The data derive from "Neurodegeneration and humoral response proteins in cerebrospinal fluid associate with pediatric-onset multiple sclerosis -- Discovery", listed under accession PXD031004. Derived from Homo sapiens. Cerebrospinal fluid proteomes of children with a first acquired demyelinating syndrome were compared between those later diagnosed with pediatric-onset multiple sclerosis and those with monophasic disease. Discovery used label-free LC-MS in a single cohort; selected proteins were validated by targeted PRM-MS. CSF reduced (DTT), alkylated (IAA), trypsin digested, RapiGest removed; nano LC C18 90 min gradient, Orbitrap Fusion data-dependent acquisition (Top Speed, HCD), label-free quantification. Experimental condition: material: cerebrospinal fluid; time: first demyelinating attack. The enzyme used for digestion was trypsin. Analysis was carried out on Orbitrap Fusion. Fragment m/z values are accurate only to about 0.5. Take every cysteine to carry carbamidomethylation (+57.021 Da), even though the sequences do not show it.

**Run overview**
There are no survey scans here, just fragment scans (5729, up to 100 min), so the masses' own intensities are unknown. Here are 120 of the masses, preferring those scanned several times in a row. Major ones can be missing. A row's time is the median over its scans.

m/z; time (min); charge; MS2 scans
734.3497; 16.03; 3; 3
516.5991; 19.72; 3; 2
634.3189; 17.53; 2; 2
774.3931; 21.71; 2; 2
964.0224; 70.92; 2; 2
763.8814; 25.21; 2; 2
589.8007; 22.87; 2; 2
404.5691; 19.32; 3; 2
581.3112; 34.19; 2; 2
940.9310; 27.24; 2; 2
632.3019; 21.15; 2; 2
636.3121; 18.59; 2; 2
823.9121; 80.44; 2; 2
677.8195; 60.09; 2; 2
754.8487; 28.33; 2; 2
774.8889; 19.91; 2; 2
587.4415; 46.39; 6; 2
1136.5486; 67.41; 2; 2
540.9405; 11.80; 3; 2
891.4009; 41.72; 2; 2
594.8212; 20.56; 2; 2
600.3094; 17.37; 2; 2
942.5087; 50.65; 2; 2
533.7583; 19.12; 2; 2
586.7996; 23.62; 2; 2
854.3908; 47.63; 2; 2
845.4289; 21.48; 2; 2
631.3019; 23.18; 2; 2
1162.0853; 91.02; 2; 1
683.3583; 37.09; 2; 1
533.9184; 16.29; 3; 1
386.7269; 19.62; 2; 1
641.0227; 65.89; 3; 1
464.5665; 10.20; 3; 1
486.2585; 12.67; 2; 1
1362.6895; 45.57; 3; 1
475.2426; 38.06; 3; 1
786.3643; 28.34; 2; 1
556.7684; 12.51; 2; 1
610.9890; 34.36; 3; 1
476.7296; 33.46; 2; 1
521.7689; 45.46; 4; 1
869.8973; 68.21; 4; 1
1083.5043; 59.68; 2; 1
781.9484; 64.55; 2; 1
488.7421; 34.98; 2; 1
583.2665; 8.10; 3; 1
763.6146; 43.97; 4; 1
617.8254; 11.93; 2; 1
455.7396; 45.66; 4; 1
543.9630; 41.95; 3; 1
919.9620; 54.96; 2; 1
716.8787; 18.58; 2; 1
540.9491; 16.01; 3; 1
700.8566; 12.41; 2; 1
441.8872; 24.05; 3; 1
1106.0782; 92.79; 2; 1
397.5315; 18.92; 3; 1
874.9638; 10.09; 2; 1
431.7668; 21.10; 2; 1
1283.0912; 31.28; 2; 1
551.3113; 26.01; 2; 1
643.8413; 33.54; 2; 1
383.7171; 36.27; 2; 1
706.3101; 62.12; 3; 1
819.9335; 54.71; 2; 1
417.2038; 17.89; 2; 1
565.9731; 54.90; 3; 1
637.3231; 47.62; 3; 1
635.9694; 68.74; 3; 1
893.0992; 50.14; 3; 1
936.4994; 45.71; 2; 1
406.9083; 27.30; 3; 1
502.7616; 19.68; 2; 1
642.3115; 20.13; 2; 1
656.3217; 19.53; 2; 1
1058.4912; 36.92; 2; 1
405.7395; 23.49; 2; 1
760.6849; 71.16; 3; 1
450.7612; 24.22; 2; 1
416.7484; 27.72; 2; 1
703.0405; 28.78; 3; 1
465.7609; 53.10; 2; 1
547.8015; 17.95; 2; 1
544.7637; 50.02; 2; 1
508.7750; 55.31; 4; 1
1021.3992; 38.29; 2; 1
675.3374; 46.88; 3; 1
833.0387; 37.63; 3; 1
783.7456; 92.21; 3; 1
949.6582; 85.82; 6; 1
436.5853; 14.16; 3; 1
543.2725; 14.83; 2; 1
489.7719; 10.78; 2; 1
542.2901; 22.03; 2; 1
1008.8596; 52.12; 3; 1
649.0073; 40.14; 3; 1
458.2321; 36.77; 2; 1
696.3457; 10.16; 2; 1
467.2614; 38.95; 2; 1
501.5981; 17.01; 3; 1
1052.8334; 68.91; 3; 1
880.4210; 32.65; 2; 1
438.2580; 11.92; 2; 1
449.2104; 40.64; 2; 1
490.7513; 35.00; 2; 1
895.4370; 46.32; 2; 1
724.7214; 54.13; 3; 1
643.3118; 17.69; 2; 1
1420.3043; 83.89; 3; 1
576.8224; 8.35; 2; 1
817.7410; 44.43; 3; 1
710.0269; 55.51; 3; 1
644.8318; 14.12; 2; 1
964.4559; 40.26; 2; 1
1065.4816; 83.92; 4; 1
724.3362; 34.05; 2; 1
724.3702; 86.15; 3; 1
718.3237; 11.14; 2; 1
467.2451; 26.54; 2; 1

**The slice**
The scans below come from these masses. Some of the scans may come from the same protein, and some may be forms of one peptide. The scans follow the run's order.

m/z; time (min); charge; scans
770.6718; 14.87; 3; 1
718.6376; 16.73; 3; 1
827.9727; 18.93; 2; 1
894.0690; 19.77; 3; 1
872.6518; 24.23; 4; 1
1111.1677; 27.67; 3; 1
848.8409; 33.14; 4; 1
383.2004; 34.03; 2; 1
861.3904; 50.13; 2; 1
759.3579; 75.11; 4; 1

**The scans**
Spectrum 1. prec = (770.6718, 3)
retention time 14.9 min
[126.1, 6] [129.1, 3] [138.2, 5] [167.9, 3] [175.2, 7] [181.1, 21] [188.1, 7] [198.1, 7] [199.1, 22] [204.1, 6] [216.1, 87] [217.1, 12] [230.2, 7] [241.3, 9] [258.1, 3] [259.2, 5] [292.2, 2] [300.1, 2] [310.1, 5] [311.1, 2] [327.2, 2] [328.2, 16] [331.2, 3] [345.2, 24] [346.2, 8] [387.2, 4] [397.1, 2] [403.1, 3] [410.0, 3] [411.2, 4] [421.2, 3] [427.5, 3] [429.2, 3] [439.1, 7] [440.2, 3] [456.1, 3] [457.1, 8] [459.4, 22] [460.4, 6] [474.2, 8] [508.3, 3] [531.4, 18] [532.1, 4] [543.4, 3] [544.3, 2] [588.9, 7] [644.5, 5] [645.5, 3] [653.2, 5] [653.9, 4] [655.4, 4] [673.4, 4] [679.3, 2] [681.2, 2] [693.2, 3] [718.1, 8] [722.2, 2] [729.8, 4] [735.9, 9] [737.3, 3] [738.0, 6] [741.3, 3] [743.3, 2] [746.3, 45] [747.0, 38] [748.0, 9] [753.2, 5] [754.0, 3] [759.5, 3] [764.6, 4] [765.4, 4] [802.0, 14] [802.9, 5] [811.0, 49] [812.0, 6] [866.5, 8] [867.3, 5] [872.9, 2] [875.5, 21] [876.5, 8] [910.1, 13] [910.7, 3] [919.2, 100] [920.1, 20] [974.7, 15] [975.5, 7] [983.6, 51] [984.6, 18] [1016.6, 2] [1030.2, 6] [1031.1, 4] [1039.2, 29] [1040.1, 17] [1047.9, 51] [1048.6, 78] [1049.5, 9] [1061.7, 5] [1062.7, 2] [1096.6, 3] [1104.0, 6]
Best candidate: SQEESEEGEEDATSEVDKRR, 99%
Annotation:
- y1, 175.2
- a2, 188.1
- b2-H2O, 198.1
- b2-NH3, 199.1
- b2, 216.1
- b3-NH3, 328.2
- y2, 331.2
- b3, 345.2
- b4-NH3, 457.1
- y3, 459.4
- y3 M+1, 460.4
- b4, 474.2
- y9++, 531.4
- y10++, 588.9
- y13++, 746.3
- y14-H2O++, 802.0
- y14++, 811.0
- y15++, 875.5
- y16-H2O++, 910.1
- y16++, 919.2
- y17-H2O++, 974.7
- y17++, 983.6
- y18-H2O++, 1039.2
- y18++, 1047.9
- y9, 1061.7
- y9 M+1, 1062.7

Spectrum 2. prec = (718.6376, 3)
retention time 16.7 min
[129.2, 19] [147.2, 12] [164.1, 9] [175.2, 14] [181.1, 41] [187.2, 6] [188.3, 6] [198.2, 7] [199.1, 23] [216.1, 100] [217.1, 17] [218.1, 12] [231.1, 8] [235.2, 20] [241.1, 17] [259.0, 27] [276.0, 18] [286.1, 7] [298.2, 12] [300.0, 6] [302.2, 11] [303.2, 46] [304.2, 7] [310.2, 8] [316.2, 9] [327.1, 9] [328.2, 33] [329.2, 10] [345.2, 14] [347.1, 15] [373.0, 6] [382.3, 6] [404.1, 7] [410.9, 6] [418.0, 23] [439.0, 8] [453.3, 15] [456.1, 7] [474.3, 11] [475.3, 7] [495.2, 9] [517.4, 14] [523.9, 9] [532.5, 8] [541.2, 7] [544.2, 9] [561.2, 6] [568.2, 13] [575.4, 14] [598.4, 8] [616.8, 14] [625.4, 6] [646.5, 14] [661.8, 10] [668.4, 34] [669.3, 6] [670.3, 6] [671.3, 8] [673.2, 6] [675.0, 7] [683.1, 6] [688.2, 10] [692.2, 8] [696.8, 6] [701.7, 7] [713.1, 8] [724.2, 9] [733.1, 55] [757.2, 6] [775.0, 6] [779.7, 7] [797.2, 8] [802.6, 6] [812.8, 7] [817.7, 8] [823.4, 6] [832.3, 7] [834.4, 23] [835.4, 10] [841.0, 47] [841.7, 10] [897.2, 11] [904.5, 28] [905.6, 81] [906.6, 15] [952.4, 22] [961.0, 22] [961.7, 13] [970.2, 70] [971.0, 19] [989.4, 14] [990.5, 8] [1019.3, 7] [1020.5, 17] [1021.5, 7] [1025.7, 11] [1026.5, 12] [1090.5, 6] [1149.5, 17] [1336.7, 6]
Compared with scan 1, this peptide measures about 156.10 Da lighter. The peaks in common include scan 1's b2, b3, b4 and y1. Shifted by that mass, divided by the ion's charge: that scan's y3 to 303.2 (y2 here), y9++ to 453.3 (y8++ here), y13++ to 668.4 (y12++ here), y14++ to 733.1 (y13++ here), y16++ to 841.0 (y15++ here).
Best candidate: SQEESEEGEEDATSEVDKR, 99%
Annotation:
- y1, 175.2
- b2-H2O, 198.2
- b2-NH3, 199.1
- b2, 216.1
- y2, 303.2
- b3-H2O, 327.1
- b3, 345.2
- y8++, 453.3
- b4-H2O, 456.1
- b4, 474.3
- y4, 517.4
- b5-NH3, 544.2
- b5, 561.2
- y10++, 575.4
- b11++, 625.4
- y5, 646.5
- y12++, 668.4
- b6-NH3, 673.2
- y13++, 733.1
- y7, 834.4
- y7 M+1, 835.4
- y15++, 841.0
- y16++ or y8, 905.6
- y17-H2O++, 961.0
- y17++, 970.2
- y9, 1020.5
- y9 M+1, 1021.5
- y10, 1149.5

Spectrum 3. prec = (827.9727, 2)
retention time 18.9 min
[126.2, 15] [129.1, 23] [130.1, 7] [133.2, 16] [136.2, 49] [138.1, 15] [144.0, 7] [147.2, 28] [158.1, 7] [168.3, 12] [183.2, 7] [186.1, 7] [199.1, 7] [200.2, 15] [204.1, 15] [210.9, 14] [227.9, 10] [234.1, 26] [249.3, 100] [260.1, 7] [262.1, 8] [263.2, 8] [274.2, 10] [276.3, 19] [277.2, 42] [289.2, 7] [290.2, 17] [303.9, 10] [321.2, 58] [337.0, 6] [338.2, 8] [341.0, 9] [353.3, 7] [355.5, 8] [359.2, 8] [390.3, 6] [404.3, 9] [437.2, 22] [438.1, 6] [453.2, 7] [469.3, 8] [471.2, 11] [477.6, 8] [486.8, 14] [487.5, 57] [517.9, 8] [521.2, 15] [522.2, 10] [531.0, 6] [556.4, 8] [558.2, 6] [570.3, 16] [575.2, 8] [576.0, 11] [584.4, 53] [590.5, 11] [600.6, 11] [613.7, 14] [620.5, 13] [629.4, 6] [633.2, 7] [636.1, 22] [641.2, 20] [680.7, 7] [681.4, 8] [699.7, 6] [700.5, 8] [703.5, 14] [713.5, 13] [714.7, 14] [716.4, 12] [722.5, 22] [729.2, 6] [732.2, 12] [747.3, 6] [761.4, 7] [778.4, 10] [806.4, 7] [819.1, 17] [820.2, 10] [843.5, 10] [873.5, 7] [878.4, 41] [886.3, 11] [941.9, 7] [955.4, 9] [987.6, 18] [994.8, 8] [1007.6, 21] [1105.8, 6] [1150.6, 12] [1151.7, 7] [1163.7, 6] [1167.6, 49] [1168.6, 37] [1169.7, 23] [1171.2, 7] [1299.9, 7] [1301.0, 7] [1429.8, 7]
Best candidate: NIKEKETVIIPNEK, 99%
Annotation:
- y1-H2O, 129.1
- y1, 147.2
- a2, 200.2
- y2, 276.3
- b3-H2O, 338.2
- y3, 390.3
- y4-H2O, 469.3
- y4, 487.5
- y5, 600.6
- b5, 613.7
- y6, 713.5
- y12++, 714.7
- parent-H2O++, 819.1
- b7, 843.5
- y11, 1299.9
- y11 M+1, 1301.0

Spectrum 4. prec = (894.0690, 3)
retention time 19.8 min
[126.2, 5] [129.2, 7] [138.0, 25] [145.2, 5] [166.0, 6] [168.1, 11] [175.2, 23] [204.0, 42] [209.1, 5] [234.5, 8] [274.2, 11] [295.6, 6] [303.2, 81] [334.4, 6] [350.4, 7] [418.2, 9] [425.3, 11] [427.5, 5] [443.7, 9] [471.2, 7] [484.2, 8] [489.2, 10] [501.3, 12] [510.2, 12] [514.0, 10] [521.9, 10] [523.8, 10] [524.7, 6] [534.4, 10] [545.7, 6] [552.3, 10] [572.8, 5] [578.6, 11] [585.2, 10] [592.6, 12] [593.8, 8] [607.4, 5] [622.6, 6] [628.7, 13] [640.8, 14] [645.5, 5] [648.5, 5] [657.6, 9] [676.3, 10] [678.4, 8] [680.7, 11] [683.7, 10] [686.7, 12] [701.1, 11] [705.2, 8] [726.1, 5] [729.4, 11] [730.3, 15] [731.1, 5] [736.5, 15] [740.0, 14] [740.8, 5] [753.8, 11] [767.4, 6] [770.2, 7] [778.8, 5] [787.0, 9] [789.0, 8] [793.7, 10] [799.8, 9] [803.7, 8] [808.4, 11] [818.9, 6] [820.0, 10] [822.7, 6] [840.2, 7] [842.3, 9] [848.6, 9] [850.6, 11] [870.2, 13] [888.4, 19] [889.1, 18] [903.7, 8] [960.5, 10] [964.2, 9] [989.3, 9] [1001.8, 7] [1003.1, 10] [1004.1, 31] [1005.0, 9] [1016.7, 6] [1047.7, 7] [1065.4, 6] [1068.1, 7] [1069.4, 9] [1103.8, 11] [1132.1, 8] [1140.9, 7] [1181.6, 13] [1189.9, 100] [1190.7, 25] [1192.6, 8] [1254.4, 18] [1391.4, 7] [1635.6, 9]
Best candidate: GSEEYRAPRPQSEESWDEEDKR, 99%
Annotation:
- b2, 145.2
- y1, 175.2
- b3, 274.2
- y2, 303.2
- y3, 418.2
- b9++, 523.8
- y13+++, 545.7
- y5, 676.3
- y11++ or b6-NH3, 705.2
- b20+++ or b7, 793.7
- parent-H2O+++, 888.4
- y7-NH3, 960.5
- b17++, 1003.1
- b19++, 1132.1
- b20++, 1189.9

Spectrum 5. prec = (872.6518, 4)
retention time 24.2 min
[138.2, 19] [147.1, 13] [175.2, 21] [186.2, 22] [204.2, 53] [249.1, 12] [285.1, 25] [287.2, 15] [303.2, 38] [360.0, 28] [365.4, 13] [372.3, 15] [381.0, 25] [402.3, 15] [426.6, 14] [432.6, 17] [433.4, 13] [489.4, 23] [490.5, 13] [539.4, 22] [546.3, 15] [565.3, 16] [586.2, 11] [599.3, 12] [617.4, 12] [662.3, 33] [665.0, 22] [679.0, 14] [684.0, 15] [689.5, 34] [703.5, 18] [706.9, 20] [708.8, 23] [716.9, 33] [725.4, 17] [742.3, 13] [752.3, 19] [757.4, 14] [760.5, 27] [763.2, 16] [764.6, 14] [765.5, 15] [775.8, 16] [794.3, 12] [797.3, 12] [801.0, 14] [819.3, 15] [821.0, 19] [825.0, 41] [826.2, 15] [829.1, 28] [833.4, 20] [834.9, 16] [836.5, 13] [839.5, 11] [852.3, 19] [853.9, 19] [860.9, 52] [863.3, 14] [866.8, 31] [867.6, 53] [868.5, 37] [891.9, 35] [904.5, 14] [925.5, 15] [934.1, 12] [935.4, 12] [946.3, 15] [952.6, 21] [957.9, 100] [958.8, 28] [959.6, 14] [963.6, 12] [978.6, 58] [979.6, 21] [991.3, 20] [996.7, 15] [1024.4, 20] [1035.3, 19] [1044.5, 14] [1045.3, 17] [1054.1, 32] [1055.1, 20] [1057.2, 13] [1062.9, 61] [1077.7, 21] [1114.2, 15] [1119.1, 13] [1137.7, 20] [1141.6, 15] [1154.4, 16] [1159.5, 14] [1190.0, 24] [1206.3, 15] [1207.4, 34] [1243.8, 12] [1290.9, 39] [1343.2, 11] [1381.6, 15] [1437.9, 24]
Best candidate: SSQGGSLPSEEKGHPQEESEESNVSMASLGEKR, 99%
Annotation:
- a2, 147.1
- y1 or b2, 175.2
- b3-H2O or y2-H2O, 285.1
- y2 or b3, 303.2
- y4, 489.4
- b7-H2O, 599.3
- b7, 617.4
- y6, 689.5
- y7, 760.5
- b25+++, 866.8
- y26+++, 957.9
- y9, 978.6
- y9 M+1, 979.6
- y19++, 1054.1
- y30+++ or b31+++, 1062.9
- y10, 1077.7
- b23++ or y22-H2O++, 1206.3
- b14, 1381.6

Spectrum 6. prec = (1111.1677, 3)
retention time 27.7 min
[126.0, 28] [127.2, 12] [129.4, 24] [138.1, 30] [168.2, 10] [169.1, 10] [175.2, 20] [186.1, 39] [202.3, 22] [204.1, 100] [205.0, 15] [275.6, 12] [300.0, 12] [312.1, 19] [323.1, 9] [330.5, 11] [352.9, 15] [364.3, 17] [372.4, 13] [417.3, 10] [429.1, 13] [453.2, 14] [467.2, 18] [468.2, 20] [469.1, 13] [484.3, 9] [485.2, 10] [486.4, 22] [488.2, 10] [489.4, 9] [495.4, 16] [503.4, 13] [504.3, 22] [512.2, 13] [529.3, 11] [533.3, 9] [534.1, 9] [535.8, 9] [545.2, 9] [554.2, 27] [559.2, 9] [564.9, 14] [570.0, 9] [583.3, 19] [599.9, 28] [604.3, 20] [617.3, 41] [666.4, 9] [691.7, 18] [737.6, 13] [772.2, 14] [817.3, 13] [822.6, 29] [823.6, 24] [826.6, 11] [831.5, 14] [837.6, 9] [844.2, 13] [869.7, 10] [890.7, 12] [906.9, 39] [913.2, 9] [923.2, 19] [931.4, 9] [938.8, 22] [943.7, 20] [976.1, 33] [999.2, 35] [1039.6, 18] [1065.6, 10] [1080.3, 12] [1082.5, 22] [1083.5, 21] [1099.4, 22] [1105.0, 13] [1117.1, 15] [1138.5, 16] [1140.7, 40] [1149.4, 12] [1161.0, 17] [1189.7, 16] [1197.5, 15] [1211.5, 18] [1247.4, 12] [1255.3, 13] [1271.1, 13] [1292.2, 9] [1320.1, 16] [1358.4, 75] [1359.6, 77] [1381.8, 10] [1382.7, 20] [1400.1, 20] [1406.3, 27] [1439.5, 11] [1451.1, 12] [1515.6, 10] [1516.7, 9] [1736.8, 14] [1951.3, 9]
Against scan 5, this peptide measures about 156.10 Da lighter. Shared peaks include that scan's b7 and b14. Moved by the same mass, divided by the ion's charge: that scan's y6 to 533.3 (y5 here), y7 to 604.3 (y6 here), y9 to 822.6 (y8 here), y19++ to 976.1 (y18++ here).
Best candidate: SSQGGSLPSEEKGHPQEESEESNVSMASLGEK, 90%
Annotation:
- b2, 175.2
- b5, 417.3
- b6, 504.3
- y5, 533.3
- y6, 604.3
- b7, 617.3
- b14++, 691.7
- b21+++, 737.6
- y8, 822.6
- b24+++, 837.6
- y26+++, 943.7
- y18++, 976.1
- y31+++, 1082.5
- b22++, 1149.4
- y25++, 1358.4
- b14, 1381.8
- b27++, 1400.1
- y29++, 1515.6

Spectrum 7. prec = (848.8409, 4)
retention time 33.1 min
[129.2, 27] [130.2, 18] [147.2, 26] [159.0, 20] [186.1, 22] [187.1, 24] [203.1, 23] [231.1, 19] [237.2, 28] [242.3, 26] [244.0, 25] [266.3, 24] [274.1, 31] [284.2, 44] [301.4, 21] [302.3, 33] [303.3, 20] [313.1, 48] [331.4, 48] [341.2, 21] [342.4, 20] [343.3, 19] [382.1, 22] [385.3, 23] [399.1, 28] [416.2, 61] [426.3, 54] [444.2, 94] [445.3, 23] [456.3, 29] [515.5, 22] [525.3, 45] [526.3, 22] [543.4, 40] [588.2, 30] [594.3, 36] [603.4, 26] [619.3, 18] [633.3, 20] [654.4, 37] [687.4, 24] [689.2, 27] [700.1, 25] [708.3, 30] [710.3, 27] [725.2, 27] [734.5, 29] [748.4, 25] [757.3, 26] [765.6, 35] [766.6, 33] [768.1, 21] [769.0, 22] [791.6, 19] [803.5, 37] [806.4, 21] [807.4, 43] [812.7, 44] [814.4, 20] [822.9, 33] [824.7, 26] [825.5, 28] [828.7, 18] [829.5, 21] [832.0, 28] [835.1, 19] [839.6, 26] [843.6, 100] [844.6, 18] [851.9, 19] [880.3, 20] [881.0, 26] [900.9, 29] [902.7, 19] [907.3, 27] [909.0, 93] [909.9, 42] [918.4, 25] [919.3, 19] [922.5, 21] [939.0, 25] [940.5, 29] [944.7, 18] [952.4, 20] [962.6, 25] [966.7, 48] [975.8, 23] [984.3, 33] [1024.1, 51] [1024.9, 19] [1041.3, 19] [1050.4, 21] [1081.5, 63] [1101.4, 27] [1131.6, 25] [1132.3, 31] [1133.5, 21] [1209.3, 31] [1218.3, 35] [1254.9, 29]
Best candidate: SDAGLVGGGEDGDTDDDGDDDDDDRGSDGLSIHK, 99%
Annotation:
- y1-H2O, 129.2
- y1, 147.2
- b2, 203.1
- y2-H2O, 266.3
- b3, 274.1
- y2, 284.2
- b4, 331.4
- b5-H2O, 426.3
- b5, 444.2
- b5 M+1, 445.3
- b6-H2O, 525.3
- b6, 543.4
- y6, 654.4
- y14++, 765.6
- y23+++, 812.7
- y15++, 822.9
- b10-H2O, 825.5
- b10, 843.6
- y17++, 909.0
- b11-H2O, 940.5
- y18++, 966.7
- y19++, 1024.1
- y20++, 1081.5
- y21++, 1132.3
- y23++, 1218.3

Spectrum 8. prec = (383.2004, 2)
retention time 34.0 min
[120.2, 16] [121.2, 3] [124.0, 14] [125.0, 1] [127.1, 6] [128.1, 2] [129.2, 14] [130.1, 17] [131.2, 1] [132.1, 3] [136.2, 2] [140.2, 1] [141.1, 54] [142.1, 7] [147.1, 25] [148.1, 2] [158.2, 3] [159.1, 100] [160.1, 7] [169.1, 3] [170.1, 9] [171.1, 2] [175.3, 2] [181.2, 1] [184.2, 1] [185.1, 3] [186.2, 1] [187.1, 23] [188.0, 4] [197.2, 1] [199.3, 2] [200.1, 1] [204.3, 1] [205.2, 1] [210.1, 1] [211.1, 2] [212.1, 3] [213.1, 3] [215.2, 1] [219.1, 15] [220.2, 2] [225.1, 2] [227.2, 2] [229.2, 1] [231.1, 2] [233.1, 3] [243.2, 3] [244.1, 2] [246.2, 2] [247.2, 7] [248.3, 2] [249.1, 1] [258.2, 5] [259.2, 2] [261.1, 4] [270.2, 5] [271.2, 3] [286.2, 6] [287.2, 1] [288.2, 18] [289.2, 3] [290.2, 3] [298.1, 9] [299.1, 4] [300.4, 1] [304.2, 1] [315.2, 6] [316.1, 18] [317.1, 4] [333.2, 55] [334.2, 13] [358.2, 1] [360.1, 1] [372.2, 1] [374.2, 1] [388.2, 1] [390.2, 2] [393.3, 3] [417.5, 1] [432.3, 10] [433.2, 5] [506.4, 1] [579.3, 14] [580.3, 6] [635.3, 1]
Best candidate: unknown

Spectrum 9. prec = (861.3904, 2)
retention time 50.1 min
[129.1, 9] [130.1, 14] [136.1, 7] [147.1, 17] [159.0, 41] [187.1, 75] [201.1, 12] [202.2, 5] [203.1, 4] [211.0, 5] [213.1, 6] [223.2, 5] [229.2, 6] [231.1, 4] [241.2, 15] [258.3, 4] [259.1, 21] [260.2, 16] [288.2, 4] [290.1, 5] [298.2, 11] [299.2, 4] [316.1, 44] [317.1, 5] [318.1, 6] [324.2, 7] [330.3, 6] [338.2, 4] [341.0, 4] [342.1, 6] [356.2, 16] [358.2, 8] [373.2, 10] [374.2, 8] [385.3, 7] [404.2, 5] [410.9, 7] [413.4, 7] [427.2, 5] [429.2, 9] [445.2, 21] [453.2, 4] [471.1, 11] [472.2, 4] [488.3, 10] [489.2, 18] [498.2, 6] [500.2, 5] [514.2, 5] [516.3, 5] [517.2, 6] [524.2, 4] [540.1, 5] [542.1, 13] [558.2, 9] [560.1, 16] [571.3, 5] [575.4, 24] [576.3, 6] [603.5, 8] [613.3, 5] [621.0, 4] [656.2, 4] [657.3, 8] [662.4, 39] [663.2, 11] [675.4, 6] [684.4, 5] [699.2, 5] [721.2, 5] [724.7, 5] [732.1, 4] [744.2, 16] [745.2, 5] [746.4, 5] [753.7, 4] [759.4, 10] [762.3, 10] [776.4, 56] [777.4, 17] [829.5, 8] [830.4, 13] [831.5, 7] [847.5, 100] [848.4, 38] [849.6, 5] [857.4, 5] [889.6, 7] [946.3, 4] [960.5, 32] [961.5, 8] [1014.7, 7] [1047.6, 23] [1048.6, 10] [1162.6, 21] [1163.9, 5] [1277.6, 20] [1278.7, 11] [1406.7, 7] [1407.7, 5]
Best candidate: DAEEDDSLANSSDLLK, 99%
Annotation:
- y1-H2O, 129.1
- y1-NH3, 130.1
- y1, 147.1
- a2, 159.0
- b2, 187.1
- y2, 260.2
- a3, 288.2
- b3-H2O, 298.2
- b3, 316.1
- y3-NH3, 356.2
- y3, 373.2
- b4-H2O, 427.2
- b4, 445.2
- y4, 488.3
- y10++, 524.2
- b5-H2O, 542.1
- y5-NH3, 558.2
- b5, 560.1
- y5, 575.4
- y5 M+1, 576.3
- b6-H2O, 657.3
- y6, 662.4
- y6 M+1, 663.2
- b6, 675.4
- b7-H2O, 744.2
- y7-NH3 or y14-H2O++, 759.4
- b7, 762.3
- y7, 776.4
- y7 M+1, 777.4
- y8-H2O, 829.5
- y8-NH3, 830.4
- y8-NH3 M+1, 831.5
- y8, 847.5
- y8 M+1, 848.4
- b8-H2O, 857.4
- b9, 946.3
- y9, 960.5
- y9 M+1, 961.5
- y10, 1047.6
- y10 M+1, 1048.6
- y11, 1162.6
- y12, 1277.6
- y12 M+1, 1278.7
- y13, 1406.7
- y13 M+1, 1407.7

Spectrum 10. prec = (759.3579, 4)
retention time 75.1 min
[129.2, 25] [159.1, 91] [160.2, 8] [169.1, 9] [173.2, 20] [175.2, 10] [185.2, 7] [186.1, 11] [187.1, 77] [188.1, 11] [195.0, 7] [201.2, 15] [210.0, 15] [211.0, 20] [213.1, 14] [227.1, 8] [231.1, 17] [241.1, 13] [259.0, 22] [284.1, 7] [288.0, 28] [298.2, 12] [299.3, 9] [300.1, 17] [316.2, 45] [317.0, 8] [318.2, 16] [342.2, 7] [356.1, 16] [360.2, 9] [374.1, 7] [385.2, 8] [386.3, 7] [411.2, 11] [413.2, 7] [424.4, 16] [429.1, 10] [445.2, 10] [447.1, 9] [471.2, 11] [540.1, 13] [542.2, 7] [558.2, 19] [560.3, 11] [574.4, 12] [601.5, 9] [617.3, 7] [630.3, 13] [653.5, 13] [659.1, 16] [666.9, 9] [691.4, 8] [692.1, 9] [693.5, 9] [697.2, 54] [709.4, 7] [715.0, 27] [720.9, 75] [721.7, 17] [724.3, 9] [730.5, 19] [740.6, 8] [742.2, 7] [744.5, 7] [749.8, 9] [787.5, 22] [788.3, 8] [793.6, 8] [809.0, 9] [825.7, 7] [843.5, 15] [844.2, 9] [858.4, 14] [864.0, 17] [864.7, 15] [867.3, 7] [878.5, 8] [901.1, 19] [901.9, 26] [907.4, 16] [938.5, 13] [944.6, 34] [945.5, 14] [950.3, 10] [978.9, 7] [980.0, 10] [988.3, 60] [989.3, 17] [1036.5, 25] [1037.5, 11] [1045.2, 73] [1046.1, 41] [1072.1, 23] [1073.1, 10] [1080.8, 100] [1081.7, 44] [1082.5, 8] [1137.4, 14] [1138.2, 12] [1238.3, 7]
Against scan 9, the neutral mass is about 1312.64 Da heavier. Recurring here: that scan's b2, b3, b4 and b5.
Best candidate: DAEEDDSLANSSDLLKELLETGDNRER, 99%
Annotation:
- a2, 159.1
- b2-H2O, 169.1
- y1, 175.2
- b2, 187.1
- b3, 316.2
- y7++, 424.4
- b4, 445.2
- b5-H2O, 542.2
- b5, 560.3
- y4, 574.4
- y18+++, 697.2
- y19+++, 720.9
- y12++, 730.5
- y14++ or b16-H2O++, 843.5
- y15++, 901.1
- y16++, 944.6
- y17++, 988.3
- y18++, 1045.2
- y19++, 1080.8
- y20++, 1137.4
- y22++, 1238.3

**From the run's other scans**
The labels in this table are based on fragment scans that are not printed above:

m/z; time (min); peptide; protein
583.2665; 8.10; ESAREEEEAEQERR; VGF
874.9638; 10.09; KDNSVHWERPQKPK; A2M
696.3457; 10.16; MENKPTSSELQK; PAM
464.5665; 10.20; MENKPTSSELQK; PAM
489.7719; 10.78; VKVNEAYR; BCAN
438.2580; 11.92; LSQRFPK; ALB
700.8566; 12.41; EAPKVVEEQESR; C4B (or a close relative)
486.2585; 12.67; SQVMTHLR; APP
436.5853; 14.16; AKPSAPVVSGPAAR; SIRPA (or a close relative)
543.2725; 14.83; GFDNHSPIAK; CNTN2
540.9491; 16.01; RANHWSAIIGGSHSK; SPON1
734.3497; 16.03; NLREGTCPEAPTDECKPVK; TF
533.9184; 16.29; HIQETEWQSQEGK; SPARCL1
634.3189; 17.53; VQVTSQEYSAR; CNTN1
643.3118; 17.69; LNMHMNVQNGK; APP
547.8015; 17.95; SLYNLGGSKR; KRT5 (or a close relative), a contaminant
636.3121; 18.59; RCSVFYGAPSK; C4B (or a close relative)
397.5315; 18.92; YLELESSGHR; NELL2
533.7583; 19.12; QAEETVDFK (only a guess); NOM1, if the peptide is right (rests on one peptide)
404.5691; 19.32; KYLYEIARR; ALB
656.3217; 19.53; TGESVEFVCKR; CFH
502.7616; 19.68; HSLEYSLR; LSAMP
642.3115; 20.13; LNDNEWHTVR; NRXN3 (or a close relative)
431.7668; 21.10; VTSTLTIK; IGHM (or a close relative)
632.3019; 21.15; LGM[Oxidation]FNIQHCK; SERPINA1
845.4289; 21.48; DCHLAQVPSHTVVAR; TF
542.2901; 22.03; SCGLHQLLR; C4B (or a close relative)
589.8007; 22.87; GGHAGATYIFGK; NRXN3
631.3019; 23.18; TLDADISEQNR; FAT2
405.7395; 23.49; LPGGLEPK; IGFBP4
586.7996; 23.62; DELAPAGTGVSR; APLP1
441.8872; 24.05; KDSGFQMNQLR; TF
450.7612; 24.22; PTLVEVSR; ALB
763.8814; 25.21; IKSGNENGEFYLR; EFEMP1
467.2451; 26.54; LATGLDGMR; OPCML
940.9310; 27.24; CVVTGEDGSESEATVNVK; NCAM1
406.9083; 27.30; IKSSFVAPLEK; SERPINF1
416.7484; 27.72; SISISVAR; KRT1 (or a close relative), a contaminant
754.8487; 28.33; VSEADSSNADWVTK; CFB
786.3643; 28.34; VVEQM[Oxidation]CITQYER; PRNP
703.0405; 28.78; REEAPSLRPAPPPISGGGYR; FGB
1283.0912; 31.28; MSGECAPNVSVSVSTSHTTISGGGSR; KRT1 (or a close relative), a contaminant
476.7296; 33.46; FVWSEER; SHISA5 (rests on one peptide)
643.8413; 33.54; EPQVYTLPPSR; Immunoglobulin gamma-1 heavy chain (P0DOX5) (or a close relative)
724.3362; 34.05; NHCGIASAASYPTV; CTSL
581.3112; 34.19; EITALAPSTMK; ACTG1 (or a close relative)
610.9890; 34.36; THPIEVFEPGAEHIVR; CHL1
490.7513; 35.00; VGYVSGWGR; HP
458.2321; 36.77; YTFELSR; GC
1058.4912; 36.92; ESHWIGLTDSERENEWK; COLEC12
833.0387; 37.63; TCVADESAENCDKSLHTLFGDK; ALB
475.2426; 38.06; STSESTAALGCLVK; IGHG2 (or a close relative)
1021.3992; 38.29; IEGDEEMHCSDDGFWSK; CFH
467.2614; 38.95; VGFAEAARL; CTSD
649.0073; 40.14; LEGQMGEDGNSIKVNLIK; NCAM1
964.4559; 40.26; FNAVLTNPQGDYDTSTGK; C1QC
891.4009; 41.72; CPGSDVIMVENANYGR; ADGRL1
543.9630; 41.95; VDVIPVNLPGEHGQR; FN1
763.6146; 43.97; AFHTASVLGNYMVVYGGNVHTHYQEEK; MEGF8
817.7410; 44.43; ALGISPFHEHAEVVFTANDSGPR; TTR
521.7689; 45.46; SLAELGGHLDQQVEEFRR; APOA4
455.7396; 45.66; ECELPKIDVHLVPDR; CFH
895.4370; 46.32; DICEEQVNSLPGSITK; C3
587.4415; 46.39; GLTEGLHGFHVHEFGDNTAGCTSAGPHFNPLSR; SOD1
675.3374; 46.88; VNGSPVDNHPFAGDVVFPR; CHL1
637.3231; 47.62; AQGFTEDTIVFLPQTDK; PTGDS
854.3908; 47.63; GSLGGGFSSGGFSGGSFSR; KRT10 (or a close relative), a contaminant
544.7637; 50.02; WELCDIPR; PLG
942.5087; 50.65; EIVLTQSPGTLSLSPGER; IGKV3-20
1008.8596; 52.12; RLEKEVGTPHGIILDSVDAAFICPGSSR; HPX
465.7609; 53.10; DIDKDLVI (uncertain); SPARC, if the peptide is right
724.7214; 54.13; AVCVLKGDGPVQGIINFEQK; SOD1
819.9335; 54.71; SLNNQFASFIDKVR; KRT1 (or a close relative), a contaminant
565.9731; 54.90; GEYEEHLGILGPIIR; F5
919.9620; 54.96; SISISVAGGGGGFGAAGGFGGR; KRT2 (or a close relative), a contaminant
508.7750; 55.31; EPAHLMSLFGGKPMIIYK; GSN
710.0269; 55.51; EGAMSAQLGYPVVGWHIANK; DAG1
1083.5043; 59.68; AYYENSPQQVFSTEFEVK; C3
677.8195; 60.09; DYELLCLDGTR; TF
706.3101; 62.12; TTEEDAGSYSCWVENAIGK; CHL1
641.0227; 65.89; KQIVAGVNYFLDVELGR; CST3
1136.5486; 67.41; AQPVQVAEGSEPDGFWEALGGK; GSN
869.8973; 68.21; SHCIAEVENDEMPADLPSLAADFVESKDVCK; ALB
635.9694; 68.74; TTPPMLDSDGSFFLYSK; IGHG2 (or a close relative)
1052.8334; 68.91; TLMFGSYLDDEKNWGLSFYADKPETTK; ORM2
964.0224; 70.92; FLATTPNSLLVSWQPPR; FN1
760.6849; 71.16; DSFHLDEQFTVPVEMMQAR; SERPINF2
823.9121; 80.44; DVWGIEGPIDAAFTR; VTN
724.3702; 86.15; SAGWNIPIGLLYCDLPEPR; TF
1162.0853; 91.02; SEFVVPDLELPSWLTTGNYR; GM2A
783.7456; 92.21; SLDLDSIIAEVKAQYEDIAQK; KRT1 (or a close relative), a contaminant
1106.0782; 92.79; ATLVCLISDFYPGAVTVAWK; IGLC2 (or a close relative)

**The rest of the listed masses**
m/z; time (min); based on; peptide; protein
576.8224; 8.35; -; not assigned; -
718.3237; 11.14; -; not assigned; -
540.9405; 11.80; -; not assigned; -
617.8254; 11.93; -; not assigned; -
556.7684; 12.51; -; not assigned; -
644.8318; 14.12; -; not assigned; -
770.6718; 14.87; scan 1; SQEESEEGEEDATSEVDKRR; CHGB
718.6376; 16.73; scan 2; SQEESEEGEEDATSEVDKR; CHGB
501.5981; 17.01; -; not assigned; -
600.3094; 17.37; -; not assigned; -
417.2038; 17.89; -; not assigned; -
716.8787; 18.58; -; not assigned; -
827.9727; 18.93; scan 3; NIKEKETVIIPNEK; OGN
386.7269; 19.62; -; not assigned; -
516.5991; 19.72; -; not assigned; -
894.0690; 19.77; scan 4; GSEEYRAPRPQSEESWDEEDKR; CHGB
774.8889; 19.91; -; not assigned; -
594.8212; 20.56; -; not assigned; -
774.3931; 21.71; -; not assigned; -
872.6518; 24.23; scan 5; SSQGGSLPSEEKGHPQEESEESNVSMASLGEKR; CHGB
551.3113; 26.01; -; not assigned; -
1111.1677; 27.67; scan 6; SSQGGSLPSEEKGHPQEESEESNVSMASLGEK; CHGB
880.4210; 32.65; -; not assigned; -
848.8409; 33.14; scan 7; SDAGLVGGGEDGDTDDDGDDDDDDRGSDGLSIHK; PTPRZ1
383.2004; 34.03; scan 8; not assigned; -
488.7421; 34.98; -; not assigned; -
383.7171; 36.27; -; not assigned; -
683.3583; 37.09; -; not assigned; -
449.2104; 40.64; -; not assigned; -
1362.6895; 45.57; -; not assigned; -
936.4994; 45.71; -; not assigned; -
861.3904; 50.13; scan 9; DAEEDDSLANSSDLLK; PENK
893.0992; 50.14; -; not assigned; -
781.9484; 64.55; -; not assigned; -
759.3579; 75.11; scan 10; DAEEDDSLANSSDLLKELLETGDNRER; PENK
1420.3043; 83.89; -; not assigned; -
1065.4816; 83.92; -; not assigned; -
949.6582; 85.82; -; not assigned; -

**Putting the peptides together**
- Scans 1, 2, 4, 5 and 6: 5 peptides of Secretogranin-1 (CHGB, P05060). These scans cover residues 259-278, 293-325 and 366-387 of its 677 residues.
- Scans 9 and 10: 2 peptides of Proenkephalin-A (PENK, P01210). These scans cover residues 143-169 of its 267 residues.